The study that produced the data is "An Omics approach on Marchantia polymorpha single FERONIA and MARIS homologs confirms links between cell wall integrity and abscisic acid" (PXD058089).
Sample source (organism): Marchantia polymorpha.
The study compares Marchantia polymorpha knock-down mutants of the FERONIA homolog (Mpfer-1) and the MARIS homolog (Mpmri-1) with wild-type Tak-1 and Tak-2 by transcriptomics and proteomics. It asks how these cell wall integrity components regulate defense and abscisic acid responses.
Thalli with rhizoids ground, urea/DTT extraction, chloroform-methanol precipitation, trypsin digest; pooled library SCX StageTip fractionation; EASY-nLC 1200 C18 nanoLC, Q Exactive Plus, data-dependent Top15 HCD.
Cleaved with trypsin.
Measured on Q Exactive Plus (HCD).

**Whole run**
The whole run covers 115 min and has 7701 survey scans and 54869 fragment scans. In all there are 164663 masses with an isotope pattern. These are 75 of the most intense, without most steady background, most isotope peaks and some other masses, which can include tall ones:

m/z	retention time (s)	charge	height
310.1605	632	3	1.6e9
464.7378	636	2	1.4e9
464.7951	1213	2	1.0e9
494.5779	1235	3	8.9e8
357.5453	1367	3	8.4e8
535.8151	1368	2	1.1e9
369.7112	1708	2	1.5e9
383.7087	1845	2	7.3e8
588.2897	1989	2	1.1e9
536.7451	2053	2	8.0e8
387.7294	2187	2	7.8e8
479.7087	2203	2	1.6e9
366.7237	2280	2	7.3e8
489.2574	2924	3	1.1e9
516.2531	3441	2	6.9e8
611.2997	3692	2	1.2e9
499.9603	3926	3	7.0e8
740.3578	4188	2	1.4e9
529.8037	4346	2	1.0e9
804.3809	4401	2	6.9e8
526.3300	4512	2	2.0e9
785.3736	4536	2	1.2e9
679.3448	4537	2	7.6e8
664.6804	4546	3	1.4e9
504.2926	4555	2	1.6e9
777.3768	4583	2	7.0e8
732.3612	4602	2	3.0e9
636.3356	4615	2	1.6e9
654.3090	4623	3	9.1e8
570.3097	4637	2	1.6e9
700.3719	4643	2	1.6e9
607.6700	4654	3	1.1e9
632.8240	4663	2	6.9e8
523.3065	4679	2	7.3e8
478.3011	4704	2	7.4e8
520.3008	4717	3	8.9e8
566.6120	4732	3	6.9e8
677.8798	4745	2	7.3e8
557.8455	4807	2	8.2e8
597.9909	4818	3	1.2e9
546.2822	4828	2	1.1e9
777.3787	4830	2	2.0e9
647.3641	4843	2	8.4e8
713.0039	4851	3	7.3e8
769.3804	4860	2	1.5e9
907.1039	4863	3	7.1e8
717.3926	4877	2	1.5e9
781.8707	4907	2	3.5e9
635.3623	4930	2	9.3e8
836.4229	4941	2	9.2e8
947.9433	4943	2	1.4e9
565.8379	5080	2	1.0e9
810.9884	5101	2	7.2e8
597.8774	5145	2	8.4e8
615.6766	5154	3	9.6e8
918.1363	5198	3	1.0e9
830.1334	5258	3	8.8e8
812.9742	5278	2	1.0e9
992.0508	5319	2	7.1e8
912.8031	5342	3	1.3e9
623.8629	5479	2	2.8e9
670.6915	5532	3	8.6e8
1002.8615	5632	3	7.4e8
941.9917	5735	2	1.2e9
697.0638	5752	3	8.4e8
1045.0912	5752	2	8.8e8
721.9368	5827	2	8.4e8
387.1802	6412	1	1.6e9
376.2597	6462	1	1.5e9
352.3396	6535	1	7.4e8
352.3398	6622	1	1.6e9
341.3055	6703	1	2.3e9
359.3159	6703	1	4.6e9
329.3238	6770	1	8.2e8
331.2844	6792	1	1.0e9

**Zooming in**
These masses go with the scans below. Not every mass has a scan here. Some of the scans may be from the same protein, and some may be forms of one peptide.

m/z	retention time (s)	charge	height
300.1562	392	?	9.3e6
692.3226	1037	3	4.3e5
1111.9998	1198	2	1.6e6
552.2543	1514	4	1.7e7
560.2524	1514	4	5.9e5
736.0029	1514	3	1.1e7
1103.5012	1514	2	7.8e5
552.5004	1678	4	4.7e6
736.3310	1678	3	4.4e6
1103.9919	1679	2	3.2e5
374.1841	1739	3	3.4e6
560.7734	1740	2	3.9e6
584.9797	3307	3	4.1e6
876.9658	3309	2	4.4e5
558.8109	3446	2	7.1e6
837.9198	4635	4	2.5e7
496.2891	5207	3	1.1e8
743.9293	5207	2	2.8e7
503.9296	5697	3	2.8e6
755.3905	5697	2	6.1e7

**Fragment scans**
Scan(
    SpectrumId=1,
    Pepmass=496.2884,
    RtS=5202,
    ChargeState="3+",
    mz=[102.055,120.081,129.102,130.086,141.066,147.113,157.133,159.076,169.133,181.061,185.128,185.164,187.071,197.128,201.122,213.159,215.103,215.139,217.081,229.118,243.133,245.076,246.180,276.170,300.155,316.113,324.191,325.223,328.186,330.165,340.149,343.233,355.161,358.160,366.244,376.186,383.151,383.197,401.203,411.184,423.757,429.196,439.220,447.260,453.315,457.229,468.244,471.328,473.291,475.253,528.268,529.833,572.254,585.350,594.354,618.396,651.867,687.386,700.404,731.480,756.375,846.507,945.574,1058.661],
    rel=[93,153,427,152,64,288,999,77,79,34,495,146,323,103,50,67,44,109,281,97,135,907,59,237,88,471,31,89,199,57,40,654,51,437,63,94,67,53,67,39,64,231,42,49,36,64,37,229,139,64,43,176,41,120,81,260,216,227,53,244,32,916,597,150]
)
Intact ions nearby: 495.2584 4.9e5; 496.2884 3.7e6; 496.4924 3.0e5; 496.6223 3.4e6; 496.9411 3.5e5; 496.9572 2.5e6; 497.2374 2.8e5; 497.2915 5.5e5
Interpreted peaks:
147.113  y_1 +K
246.180  y_2 +V
343.233  y_3 +P
471.328  y_4 +K
618.396  y_5 +F
731.480  y_6 +L
366.244  y_6^2
846.507  y_7 +D
423.757  y_7^2
945.574  y_8 +V
473.291  y_8^2
1058.661  y_9 +L
529.833  y_9^2
594.354  y_10^2 +E
651.867  y_11^2 +D
687.386  y_12^2 +A
185.128  b_2 +LA
300.155  b_3 +D
429.196  b_4 +E
756.375  b_7 +LVD
129.102  y_1-18
130.086  y_1-17
325.223  y_3-18
453.315  y_4-18
585.350  y_10-18^2
411.184  b_4-18
157.133  a_2
401.203  a_4
159.076  int. AD-28
169.133  int. PV-28
185.164  int. LV-28
187.071  int. AD
197.128  int. PV
201.122  int. DL-28
213.159  int. LV
215.103  int. VD
215.139  int. EL-28
217.081  int. DE-28
229.118  int. DL
243.133  int. EL
245.076  int. DE
276.170  int. FK
316.113  int. ADE
328.186  int. LVD
340.149  int. DEL-18
358.160  int. DEL
376.186  int. DLF
457.229  int. DELV
475.253  int. VDLF
102.055  E immonium
120.081  F immonium
Suggested sequence: LADELVDLFKPVK
Confidence: very high, 99%

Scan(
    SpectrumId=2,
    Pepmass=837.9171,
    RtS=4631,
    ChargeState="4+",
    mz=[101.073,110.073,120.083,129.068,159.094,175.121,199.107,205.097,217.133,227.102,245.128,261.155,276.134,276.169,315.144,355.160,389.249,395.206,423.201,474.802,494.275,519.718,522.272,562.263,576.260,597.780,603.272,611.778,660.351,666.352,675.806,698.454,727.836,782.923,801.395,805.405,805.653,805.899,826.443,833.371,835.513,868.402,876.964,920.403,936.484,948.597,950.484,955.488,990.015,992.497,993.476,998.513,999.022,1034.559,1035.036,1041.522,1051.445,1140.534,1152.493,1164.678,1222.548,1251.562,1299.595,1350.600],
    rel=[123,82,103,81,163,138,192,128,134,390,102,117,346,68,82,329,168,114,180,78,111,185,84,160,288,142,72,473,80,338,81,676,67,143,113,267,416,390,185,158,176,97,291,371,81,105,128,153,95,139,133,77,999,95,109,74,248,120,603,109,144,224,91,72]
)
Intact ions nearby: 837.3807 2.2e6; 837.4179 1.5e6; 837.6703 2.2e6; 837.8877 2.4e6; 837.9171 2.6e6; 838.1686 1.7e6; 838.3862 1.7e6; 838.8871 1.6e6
Interpreted peaks:
175.121  y_1 +R
276.169  y_2 +T
389.249  y_3 +I
698.454  y_6 +PLV
835.513  y_7 +H
948.597  y_8 +L
474.802  y_8^2
1164.678  y_10 +TD
782.923  y_14^2
826.443  y_15^2 +S
876.964  y_16^2 +T
950.484  y_17^2 +F
999.022  y_18^2 +P
666.352  y_18^3
1034.559  y_19^2 +A
936.484  y_26^3
955.488  y_27^3 +G
805.405  y_30^4 +PEQ
129.068  b_2 +GA
355.160  b_4 +PE
1350.600  b_14
675.806  b_14^2
920.403  b_19^2
990.015  y_18-18^2
199.107  int. PT
217.133  int. PF-28
227.102  int. PE
245.128  int. PF
110.073  H immonium
120.083  F immonium
805.653  y_30^4 iso1
805.899  y_30^4 iso2
Suggested sequence: GAPEQGPTGHSM[Oxidation]LAPFTSGSQQTDLHPLVITR with an M+2 precursor
Confidence: high, 85%
Could also be: GAPEQGPTGH[Oxidation]SMLAPFTSGSQQTDLHPLVITR with an M+2 precursor (very low, 10%)

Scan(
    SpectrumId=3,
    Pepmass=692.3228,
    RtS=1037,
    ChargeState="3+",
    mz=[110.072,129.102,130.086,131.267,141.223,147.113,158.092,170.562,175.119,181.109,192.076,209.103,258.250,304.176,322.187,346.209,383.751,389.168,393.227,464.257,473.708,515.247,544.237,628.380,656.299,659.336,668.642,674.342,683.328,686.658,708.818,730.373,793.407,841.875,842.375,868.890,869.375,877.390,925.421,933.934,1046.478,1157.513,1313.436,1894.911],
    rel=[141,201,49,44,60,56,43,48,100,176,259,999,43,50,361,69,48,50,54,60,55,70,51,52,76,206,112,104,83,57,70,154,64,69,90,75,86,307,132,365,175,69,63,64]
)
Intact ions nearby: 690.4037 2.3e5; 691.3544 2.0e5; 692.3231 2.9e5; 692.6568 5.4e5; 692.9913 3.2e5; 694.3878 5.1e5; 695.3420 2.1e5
Interpreted peaks:
147.113  y_1 +K
346.209  y_4 +AGA
659.336  y_7 +PES
730.373  y_8 +A
1046.478  y_11 +SND
656.299  y_13^2 +HQ
841.875  y_17^2
877.390  y_18^2 +A
933.934  y_19^2 +I
668.642  y_20^3 +H
209.103  b_2 +AH
322.187  b_3 +I
393.227  b_4 +A
464.257  b_5 +A
515.247  b_10^2
708.818  b_14^2
129.102  y_1-18
130.086  y_1-17
1157.513  y_12-17
925.421  y_19-17^2
304.176  b_3-18
181.109  a_2
110.072  H immonium
842.375  y_17^2 iso1
Suggested sequence: AHIAANGEHQSNDAPESAGAK
Confidence: very high, 99%

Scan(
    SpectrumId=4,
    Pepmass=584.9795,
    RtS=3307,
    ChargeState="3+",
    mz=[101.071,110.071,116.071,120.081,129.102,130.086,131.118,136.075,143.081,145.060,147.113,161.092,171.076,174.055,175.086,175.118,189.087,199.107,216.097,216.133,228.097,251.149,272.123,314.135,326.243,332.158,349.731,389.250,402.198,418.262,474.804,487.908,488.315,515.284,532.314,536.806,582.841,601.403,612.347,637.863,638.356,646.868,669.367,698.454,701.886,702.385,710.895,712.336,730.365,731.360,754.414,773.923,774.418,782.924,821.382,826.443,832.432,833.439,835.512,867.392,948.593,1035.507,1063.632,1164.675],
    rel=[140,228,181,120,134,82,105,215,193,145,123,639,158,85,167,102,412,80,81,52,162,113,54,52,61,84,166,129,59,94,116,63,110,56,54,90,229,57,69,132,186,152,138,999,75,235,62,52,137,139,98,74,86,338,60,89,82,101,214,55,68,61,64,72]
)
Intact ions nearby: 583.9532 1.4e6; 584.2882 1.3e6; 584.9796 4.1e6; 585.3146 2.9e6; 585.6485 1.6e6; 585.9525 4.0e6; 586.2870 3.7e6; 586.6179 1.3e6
Interpreted peaks:
175.118  y_1 +R
389.250  y_3 +IT
488.315  y_4 +V
601.403  y_5 +L
698.454  y_6 +P
349.731  y_6^2
835.512  y_7 +H
418.262  y_7^2
948.593  y_8 +L
474.804  y_8^2
1063.632  y_9 +D
532.314  y_9^2
1164.675  y_10 +T
582.841  y_10^2
646.868  y_11^2 +Q
710.895  y_12^2 +Q
754.414  y_13^2 +S
782.924  y_14^2 +G
826.443  y_15^2 +S
189.087  b_2 +TS
637.863  y_11-18^2
638.356  y_11-17^2
701.886  y_12-18^2
702.385  y_12-17^2
773.923  y_14-18^2
774.418  y_14-17^2
171.076  b_2-18
228.097  b_3-18
161.092  a_2
145.060  int. SG
216.097  int. SQ
251.149  int. LH
326.243  int. LVI
101.071  Q immonium
110.071  H immonium
Suggested sequence: TSGSQQTDLHPLVITR
Confidence: very high, 99%

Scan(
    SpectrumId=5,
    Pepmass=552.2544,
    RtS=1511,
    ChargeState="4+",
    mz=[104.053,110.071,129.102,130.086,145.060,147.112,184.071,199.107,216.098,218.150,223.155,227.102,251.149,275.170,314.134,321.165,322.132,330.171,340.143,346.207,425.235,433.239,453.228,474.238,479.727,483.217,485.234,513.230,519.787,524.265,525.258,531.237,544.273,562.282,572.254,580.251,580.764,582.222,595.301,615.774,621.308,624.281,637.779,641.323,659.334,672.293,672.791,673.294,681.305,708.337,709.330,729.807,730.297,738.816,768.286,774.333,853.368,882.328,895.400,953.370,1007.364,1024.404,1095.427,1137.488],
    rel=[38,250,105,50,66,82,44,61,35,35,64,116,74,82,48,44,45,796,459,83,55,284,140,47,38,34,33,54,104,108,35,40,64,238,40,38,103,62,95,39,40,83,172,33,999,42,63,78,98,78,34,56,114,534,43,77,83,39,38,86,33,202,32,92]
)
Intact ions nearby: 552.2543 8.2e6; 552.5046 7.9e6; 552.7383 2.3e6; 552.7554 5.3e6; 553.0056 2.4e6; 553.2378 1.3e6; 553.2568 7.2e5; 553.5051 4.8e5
Compared with scan 3, this peptide measures about 131.04 Da heavier. Shared peaks include that scan's y_1, y_4 and y_7. Moved by the same mass, divided by the ion's charge: that scan's b_2 to 340.143 (b_3 here), b_3 to 453.228 (b_4 here), b_4 to 524.265 (b_5 here), b_5 to 595.301 (b_6 here), b_10^2 to 580.764 (b_11^2 here).
Interpreted peaks:
147.112  y_1 +K
218.150  y_2 +A
275.170  y_3 +G
346.207  y_4 +A
433.239  y_5 +S
562.282  y_6 +E
659.334  y_7 +P
330.171  y_7^2
340.143  b_3 +MAH
453.228  b_4 +I
524.265  b_5 +A
595.301  b_6 +A
895.400  b_9 +NGE
580.764  b_11^2 +HQ
624.281  b_12^2 +S
681.305  b_13^2 +N
738.816  b_14^2 +D
774.333  b_15^2 +A
129.102  y_1-18
130.086  y_1-17
544.273  y_6-18
641.323  y_7-18
321.165  y_7-18^2
322.132  b_3-18
572.254  b_11-17^2
615.774  b_12-17^2
672.293  b_13-18^2
672.791  b_13-17^2
729.807  b_14-18^2
730.297  b_14-17^2
425.235  a_4
199.107  int. PE-28
216.098  int. QS
223.155  int. HI-28
227.102  int. PE
251.149  int. HI
314.134  int. PES
513.230  int. PESAGA
104.053  M immonium
110.071  H immonium
673.294  b_13-17^2 iso1
Suggested sequence: MAHIAANGEHQSNDAPESAGAK
Confidence: very high, 99%

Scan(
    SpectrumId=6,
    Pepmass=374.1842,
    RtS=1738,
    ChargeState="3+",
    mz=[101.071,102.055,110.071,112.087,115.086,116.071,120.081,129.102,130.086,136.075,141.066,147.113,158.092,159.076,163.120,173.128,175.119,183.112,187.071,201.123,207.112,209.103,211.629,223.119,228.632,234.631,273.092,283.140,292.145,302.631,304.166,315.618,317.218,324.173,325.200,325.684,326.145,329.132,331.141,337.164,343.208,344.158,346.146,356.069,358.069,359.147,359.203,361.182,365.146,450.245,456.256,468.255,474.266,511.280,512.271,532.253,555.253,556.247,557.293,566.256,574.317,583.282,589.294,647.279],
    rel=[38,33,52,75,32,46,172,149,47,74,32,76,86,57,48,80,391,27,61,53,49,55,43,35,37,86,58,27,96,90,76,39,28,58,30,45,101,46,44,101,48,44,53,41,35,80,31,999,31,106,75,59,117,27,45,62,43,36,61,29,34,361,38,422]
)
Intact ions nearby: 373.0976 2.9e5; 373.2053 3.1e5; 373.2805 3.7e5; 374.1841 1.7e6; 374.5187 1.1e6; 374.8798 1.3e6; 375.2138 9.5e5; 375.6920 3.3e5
Interpreted peaks:
175.119  y_1 +R
361.182  y_3 +GE
474.266  y_4 +L
589.294  y_5 +D
532.253  b_4
647.279  b_5 +D
158.092  y_1-17
344.158  y_3-17
456.256  y_4-18
228.632  y_4-18^2
468.255  b_4-64
583.282  b_5-64
159.076  int. GE-28
187.071  int. GE
102.055  E immonium
112.087  R-17 immonium
Suggested sequence: M[Oxidation]RIDDLGER
Confidence: very high, 99%

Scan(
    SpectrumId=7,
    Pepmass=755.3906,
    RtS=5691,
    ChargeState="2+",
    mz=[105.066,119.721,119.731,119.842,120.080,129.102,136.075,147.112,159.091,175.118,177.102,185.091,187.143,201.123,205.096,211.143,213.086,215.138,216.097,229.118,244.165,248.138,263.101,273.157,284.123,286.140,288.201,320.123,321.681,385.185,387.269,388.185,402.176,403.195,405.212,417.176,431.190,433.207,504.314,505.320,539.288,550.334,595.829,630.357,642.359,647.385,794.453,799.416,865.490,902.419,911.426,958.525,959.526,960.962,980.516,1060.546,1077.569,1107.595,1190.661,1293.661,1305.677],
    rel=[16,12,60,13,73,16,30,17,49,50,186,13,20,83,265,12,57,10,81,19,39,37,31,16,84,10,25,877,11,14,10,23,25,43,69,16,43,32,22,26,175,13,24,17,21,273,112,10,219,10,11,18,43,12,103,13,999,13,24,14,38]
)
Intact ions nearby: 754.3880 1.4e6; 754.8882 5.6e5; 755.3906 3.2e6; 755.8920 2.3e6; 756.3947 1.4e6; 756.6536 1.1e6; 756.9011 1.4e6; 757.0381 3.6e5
Interpreted peaks:
175.118  y_1 +R
288.201  y_2 +L
387.269  y_3 +V
550.334  y_4 +Y
647.385  y_5 +P
794.453  y_6 +F
865.490  y_7 +A
980.516  y_8 +D
1077.569  y_9 +P
539.288  y_9^2
1190.661  y_10 +L
595.829  y_10^2
1305.677  y_11 +D
205.096  b_2 +GF
320.123  b_3 +D
433.207  b_4 +L
630.357  y_5-17
1060.546  y_9-17
177.102  a_2
405.212  a_4
185.091  int. PD-28
201.123  int. DL-28
211.143  int. LP
213.086  int. PD
229.118  int. DL
263.101  int. FD
284.123  int. PDA
431.190  int. PDAF
120.080  F immonium
136.075  Y immonium
Suggested sequence: GFDLPDAFPYVLR
Confidence: very high, 99%

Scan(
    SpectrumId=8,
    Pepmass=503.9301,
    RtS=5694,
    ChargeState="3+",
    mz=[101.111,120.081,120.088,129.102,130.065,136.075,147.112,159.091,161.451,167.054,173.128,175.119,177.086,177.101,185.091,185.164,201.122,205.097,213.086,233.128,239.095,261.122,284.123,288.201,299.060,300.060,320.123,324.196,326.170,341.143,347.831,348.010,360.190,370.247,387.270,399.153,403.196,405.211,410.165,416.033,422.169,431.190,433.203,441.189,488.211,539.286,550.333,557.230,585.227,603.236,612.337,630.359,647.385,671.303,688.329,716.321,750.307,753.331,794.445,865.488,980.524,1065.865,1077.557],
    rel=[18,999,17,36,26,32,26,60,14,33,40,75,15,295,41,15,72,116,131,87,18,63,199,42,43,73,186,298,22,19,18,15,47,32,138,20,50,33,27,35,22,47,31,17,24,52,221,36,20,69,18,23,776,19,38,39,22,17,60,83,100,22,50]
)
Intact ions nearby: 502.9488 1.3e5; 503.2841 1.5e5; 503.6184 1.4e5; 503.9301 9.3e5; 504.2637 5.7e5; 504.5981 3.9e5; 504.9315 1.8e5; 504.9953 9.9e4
Same neutral mass as scan 7, at another charge and at about the same time. Recurring here: that scan's y_2, y_3, y_4, y_5, y_6, y_7, y_8 and y_9^2.
Interpreted peaks:
175.119  y_1 +R
288.201  y_2 +L
387.270  y_3 +V
550.333  y_4 +Y
647.385  y_5 +P
324.196  y_5^2
794.445  y_6 +F
865.488  y_7 +A
980.524  y_8 +D
539.286  y_9^2 +P
205.097  b_2 +GF
320.123  b_3 +D
433.203  b_4 +L
716.321  b_7 +PDA
370.247  y_3-17
630.359  y_5-17
177.101  a_2
405.211  a_4
688.329  a_7
185.091  int. PD-28
213.086  int. PD
233.128  int. PY-28
261.122  int. PY
284.123  int. PDA
326.170  int. DLP
360.190  int. PYV
431.190  int. PDAF
120.081  F immonium
136.075  Y immonium
Suggested sequence: GFDLPDAFPYVLR
Confidence: very high, 99%

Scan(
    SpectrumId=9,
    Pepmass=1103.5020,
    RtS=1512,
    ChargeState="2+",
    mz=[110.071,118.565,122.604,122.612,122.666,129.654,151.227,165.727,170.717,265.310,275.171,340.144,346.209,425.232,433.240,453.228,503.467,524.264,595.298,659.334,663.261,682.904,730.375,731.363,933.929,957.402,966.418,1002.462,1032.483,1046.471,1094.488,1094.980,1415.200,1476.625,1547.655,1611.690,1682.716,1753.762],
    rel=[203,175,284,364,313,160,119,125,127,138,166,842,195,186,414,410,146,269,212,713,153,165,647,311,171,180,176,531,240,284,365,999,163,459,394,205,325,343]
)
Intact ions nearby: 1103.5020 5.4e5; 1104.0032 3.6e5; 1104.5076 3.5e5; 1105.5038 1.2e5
The same neutral mass as scan 5, in a different charge state and at about the same time. Recurring here: scan 5's b_3, b_4, b_5, b_6, y_3, y_4, y_5 and y_7.
Interpreted peaks:
275.171  y_3 +GAK
346.209  y_4 +A
433.240  y_5 +S
659.334  y_7 +PE
730.375  y_8 +A
1046.471  y_11 +SND
1611.690  y_16
1682.716  y_17 +A
1753.762  y_18 +A
933.929  y_19^2 +I
1002.462  y_20^2 +H
340.144  b_3 +MAH
453.228  b_4 +I
524.264  b_5 +A
595.298  b_6 +A
1476.625  b_14
1547.655  b_15 +A
966.418  b_19^2
957.402  b_19-18^2
425.232  a_4
1094.488  prec-18^2
1094.980  prec-17^2
110.071  H immonium
Suggested sequence: MAHIAANGEHQSNDAPESAGAK
Confidence: very high, 99%

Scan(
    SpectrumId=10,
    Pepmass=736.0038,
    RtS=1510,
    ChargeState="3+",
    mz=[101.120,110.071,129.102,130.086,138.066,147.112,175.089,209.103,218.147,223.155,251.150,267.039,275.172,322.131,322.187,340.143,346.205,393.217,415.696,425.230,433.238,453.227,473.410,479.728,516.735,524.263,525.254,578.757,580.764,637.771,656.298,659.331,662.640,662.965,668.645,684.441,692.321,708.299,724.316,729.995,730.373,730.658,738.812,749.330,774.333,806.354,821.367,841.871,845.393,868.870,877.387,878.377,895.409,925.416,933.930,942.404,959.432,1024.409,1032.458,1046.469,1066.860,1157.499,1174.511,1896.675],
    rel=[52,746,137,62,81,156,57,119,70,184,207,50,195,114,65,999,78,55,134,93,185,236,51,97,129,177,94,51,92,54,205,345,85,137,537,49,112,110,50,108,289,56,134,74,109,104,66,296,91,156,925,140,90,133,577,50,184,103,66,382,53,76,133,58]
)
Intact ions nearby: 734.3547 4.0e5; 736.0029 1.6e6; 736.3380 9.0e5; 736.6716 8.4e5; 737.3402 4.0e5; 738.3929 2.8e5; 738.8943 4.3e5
The same neutral mass as scan 9, in a different charge state and at about the same time. Shared peaks include scan 9's b_5, y_3, y_4, y_5, y_7, y_8, y_11 and y_19^2.
Interpreted peaks:
147.112  y_1 +K
218.147  y_2 +A
275.172  y_3 +G
346.205  y_4 +A
433.238  y_5 +S
659.331  y_7 +PE
730.373  y_8 +A
845.393  y_9 +D
959.432  y_10 +N
1046.469  y_11 +S
656.298  y_13^2 +HQ
749.330  y_15^2 +GE
806.354  y_16^2 +N
841.871  y_17^2 +A
877.387  y_18^2 +A
933.930  y_19^2 +I
668.645  y_20^3 +H
340.143  b_3 +MAH
453.227  b_4 +I
524.263  b_5 +A
895.409  b_9
1032.458  b_10 +H
516.735  b_10^2
580.764  b_11^2 +Q
738.812  b_14^2 +SND
774.333  b_15^2 +A
129.102  y_1-18
130.086  y_1-17
942.404  y_10-17
1157.499  y_12-17
578.757  y_12-18^2
868.870  y_18-17^2
925.416  y_19-17^2
322.131  b_3-18
692.321  b_7-17
878.377  b_9-17
175.089  a_2
425.230  a_4
729.995  prec-18^3
209.103  int. AH
223.155  int. HI-28
251.150  int. HI
322.187  int. AHI
110.071  H immonium
Suggested sequence: MAHIAANGEHQSNDAPESAGAK
Confidence: very high, 99%

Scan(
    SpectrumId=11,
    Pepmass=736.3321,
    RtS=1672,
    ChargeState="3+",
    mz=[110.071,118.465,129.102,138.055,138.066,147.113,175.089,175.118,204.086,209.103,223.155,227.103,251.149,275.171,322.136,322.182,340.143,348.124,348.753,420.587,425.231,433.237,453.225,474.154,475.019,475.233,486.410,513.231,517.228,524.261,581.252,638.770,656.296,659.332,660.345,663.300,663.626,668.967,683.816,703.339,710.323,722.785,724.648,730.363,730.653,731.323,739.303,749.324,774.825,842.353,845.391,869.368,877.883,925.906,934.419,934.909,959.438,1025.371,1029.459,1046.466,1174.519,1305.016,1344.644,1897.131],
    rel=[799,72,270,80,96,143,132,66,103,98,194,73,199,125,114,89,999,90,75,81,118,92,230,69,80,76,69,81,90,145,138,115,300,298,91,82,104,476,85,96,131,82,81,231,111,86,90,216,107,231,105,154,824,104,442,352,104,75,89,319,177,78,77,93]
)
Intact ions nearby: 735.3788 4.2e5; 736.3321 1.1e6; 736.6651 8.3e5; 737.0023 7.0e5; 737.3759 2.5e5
Compared with scan 10, the neutral mass is about 0.98 Da heavier. Recurring here: scan 10's y_5, y_7, y_8, y_9, y_10, y_11, y_13^2 and y_15^2. Shifted by that mass, divided by the ion's charge: scan 10's b_10^2 to 517.228, b_11^2 to 581.252, b_14^2 to 739.303, b_15^2 to 774.825, y_17^2 to 842.353.
Interpreted peaks:
147.113  y_1 +K
275.171  y_3 +GA
433.237  y_5 +SA
659.332  y_7 +PE
730.363  y_8 +A
845.391  y_9 +D
959.438  y_10 +N
1046.466  y_11 +S
1174.519  y_12 +Q
656.296  y_13^2 +H
749.324  y_15^2 +GE
842.353  y_17^2 +AN[Deamidated]
877.883  y_18^2 +A
934.419  y_19^2 +I
668.967  y_20^3 +H
340.143  b_3 +MAH
453.225  b_4 +I
524.261  b_5 +A
710.323  b_7 +AN[Deamidated]
517.228  b_10^2 +GEH
581.252  b_11^2 +Q
739.303  b_14^2 +SND
774.825  b_15^2 +A
129.102  y_1-18
1029.459  y_11-17
869.368  y_18-17^2
925.906  y_19-17^2
322.136  b_3-18
175.089  a_2
425.231  a_4
730.653  prec-17^3
209.103  int. AH
223.155  int. HI-28
227.103  int. PE
251.149  int. HI
110.071  H immonium
Suggested sequence: MAHIAAN[Deamidated]GEHQSNDAPESAGAK
Confidence: very high, 98%

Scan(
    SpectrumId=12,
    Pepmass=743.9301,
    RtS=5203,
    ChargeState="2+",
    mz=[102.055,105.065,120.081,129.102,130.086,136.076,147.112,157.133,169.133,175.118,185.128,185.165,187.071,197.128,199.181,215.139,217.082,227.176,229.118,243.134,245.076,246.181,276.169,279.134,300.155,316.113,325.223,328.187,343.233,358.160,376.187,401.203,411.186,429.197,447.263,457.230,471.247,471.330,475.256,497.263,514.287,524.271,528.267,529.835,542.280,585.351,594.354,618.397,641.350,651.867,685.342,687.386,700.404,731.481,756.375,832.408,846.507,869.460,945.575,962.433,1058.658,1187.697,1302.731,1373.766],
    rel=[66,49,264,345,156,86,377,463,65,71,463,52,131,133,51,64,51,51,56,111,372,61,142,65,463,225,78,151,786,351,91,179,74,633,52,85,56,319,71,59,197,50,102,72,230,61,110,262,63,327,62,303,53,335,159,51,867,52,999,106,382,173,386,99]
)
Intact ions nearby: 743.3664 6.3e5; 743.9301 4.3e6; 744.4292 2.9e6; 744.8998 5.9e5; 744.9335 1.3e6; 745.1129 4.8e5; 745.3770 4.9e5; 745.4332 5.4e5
Same neutral mass as scan 1, in a different charge state and at about the same time. Shared peaks include scan 1's y_6, y_7, y_8, y_9, y_9^2, y_10^2, y_11^2 and y_12^2.
Interpreted peaks:
147.112  y_1 +K
246.181  y_2 +V
343.233  y_3 +P
471.330  y_4 +K
618.397  y_5 +F
731.481  y_6 +L
846.507  y_7 +D
945.575  y_8 +V
1058.658  y_9 +L
529.835  y_9^2
1187.697  y_10 +E
594.354  y_10^2
1302.731  y_11 +D
651.867  y_11^2
1373.766  y_12 +A
687.386  y_12^2
185.128  b_2 +LA
300.155  b_3 +D
429.197  b_4 +E
542.280  b_5 +L
641.350  b_6 +V
756.375  b_7 +D
869.460  b_8 +L
129.102  y_1-18
130.086  y_1-17
325.223  y_3-18
585.351  y_10-18^2
411.186  b_4-18
524.271  b_5-18
157.133  a_2
401.203  a_4
514.287  a_5
169.133  int. PV-28
187.071  int. AD
197.128  int. PV
215.139  int. EL-28
217.082  int. DE-28
229.118  int. DL
243.134  int. EL
245.076  int. DE
276.169  int. FK
316.113  int. ADE
328.187  int. LVD
358.160  int. DEL
376.187  int. DLF
457.230  int. DELV
475.256  int. VDLF
102.055  E immonium
120.081  F immonium
Suggested sequence: LADELVDLFKPVK
Confidence: very high, 99%

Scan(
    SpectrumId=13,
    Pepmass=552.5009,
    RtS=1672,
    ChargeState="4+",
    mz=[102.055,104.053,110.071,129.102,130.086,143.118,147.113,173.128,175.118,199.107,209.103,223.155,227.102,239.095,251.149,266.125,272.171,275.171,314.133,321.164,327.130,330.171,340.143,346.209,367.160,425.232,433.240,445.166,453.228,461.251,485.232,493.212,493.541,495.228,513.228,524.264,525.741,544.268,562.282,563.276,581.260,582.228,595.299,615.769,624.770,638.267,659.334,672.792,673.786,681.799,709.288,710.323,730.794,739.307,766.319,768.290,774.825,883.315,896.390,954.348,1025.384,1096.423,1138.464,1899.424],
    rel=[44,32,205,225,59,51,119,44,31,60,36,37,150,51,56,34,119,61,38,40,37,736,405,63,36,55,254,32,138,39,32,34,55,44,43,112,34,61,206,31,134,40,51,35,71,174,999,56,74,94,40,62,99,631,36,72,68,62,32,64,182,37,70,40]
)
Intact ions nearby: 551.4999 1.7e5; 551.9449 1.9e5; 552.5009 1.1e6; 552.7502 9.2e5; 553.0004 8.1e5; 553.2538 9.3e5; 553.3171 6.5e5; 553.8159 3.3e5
The same neutral mass as scan 11, in a different charge state and at about the same time. Shared peaks include that scan's b_7, b_11^2, b_14^2, b_15^2, y_1, y_3, y_5 and y_7.
Interpreted peaks:
147.113  y_1 +K
275.171  y_3 +GA
346.209  y_4 +A
433.240  y_5 +S
562.282  y_6 +E
659.334  y_7 +P
330.171  y_7^2
340.143  b_3 +MAH
453.228  b_4 +I
524.264  b_5 +A
595.299  b_6 +A
710.323  b_7 +N[Deamidated]
896.390  b_9 +GE
581.260  b_11^2 +HQ
624.770  b_12^2 +S
681.799  b_13^2 +N
739.307  b_14^2 +D
493.212  b_14^3
774.825  b_15^2 +A
129.102  y_1-18
130.086  y_1-17
544.268  y_6-18
321.164  y_7-18^2
615.769  b_12-18^2
672.792  b_13-18^2
730.794  b_14-17^2
766.319  b_15-17^2
425.232  a_4
199.107  int. PE-28
209.103  int. AH
223.155  int. HI-28
227.102  int. PE
251.149  int. HI
266.125  int. HQ
314.133  int. PES
445.166  int. QSND
513.228  int. PESAGA
102.055  E immonium
104.053  M immonium
110.071  H immonium
Suggested sequence: MAHIAAN[Deamidated]GEHQSNDAPESAGAK
Confidence: very high, 98%

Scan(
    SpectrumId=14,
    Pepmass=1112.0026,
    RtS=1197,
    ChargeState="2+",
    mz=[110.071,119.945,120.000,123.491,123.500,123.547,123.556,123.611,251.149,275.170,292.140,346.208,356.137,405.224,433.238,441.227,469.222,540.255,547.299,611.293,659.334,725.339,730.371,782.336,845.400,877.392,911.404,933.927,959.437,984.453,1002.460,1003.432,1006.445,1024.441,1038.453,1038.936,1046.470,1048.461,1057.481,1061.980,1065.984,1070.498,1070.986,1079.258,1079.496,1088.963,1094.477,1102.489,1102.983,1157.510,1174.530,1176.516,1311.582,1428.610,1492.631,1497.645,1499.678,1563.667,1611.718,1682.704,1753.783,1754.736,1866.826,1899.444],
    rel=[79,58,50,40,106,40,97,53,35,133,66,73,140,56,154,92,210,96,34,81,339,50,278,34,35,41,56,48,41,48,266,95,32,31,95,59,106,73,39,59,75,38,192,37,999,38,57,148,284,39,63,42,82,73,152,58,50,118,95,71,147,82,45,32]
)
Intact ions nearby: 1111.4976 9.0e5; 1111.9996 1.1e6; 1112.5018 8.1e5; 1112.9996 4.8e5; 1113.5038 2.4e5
Interpreted peaks:
275.170  y_3 +GAK
346.208  y_4 +A
433.238  y_5 +S
659.334  y_7 +PE
730.371  y_8 +A
845.400  y_9 +D
959.437  y_10 +N
1046.470  y_11 +S
1174.530  y_12 +Q
1311.582  y_13 +H
1497.645  y_15 +GE
1611.718  y_16 +N
1682.704  y_17 +A
1753.783  y_18 +A
877.392  y_18^2
1866.826  y_19 +I
933.927  y_19^2
1002.460  y_20^2 +H
356.137  b_3 +M[Oxidation]AH
469.222  b_4 +I
540.255  b_5 +A
611.293  b_6 +A
725.339  b_7 +N
911.404  b_9 +GE
1048.461  b_10 +H
1176.516  b_11 +Q
1492.631  b_14 +SND
1563.667  b_15 +A
782.336  b_15^2
1038.453  b_21^2
1157.510  y_12-17
292.140  b_3-64
405.224  b_4-64
547.299  b_6-64
441.227  a_4
1079.496  prec-64^2
1102.489  prec-18^2
1102.983  prec-17^2
251.149  int. HI
110.071  H immonium
Suggested sequence: M[Oxidation]AHIAANGEHQSNDAPESAGAK with an M+1 precursor
Confidence: high, 95%

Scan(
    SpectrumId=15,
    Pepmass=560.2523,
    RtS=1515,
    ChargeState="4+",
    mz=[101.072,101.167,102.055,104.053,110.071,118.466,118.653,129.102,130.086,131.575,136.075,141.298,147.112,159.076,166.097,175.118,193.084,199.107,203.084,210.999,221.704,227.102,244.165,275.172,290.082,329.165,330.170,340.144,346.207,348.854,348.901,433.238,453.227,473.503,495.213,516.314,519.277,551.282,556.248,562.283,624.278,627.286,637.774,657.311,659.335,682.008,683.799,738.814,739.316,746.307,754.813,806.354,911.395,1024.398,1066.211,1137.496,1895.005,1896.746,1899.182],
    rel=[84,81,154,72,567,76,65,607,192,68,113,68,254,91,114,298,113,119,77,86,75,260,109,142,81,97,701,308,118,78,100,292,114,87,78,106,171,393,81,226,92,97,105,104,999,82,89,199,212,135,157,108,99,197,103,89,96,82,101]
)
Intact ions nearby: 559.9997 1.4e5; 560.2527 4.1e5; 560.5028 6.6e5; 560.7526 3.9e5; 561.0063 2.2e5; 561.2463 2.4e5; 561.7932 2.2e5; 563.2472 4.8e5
Interpreted peaks:
147.112  y_1 +K
275.172  y_3 +GA
346.207  y_4 +A
433.238  y_5 +S
562.283  y_6 +E
659.335  y_7 +P
330.170  y_7^2
806.354  y_16^2
556.248  b_5
627.286  b_6 +A
754.813  b_14^2
129.102  y_1-18
130.086  y_1-17
746.307  b_14-17^2
159.076  int. SA
199.107  int. PE-28
227.102  int. PE
101.072  Q immonium
102.055  E immonium
104.053  M immonium
110.071  H immonium
Suggested sequence: M[Oxidation]AH[Oxidation]IAANGEHQSNDAPESAGAK
Confidence: very low, 35%

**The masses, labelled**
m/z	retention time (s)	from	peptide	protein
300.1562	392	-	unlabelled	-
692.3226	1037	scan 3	AHIAANGEHQSNDAPESAGAK	Uncharacterized protein (A0AAF6B364)
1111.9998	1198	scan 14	M[Oxidation]AHIAANGEHQSNDAPESAGAK with an M+1 precursor	Uncharacterized protein (A0AAF6B364)
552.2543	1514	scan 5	MAHIAANGEHQSNDAPESAGAK	Uncharacterized protein (A0AAF6B364)
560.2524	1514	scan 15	M[Oxidation]AH[Oxidation]IAANGEHQSNDAPESAGAK (only a guess)	Uncharacterized protein (A0AAF6B364), if the peptide is right
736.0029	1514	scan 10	MAHIAANGEHQSNDAPESAGAK	Uncharacterized protein (A0AAF6B364)
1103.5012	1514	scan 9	MAHIAANGEHQSNDAPESAGAK	Uncharacterized protein (A0AAF6B364)
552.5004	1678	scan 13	MAHIAAN[Deamidated]GEHQSNDAPESAGAK	Uncharacterized protein (A0AAF6B364)
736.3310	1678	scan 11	MAHIAAN[Deamidated]GEHQSNDAPESAGAK	Uncharacterized protein (A0AAF6B364)
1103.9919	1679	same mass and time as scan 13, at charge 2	MAHIAAN[Deamidated]GEHQSNDAPESAGAK	Uncharacterized protein (A0AAF6B364)
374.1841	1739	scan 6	M[Oxidation]RIDDLGER	Uncharacterized protein (A0AAF6B364)
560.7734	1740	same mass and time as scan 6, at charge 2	M[Oxidation]RIDDLGER	Uncharacterized protein (A0AAF6B364)
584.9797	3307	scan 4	TSGSQQTDLHPLVITR	Uncharacterized protein (A0AAF6B364)
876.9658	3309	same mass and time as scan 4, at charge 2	TSGSQQTDLHPLVITR	Uncharacterized protein (A0AAF6B364)
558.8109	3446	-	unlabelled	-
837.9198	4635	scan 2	GAPEQGPTGHSM[Oxidation]LAPFTSGSQQTDLHPLVITR with an M+2 precursor (site uncertain)	Uncharacterized protein (A0AAF6B364)
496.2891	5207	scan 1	LADELVDLFKPVK	Uncharacterized protein (A0AAF6B364)
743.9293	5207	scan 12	LADELVDLFKPVK	Uncharacterized protein (A0AAF6B364)
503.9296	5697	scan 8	GFDLPDAFPYVLR	Uncharacterized protein (A0AAF6B364)
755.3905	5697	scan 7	GFDLPDAFPYVLR	Uncharacterized protein (A0AAF6B364)

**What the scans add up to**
- Scans 1, 2, 3, 4, 5, 6, 7, 8, 9, 10, 11, 12, 13 and 14: 7 peptides of Uncharacterized protein (Mp_3g21250, A0AAF6B364). These scans cover residues 33-41, 44-65, 73-104, 165-177 and 239-251 of its 531 residues. Scan 15 may belong here too.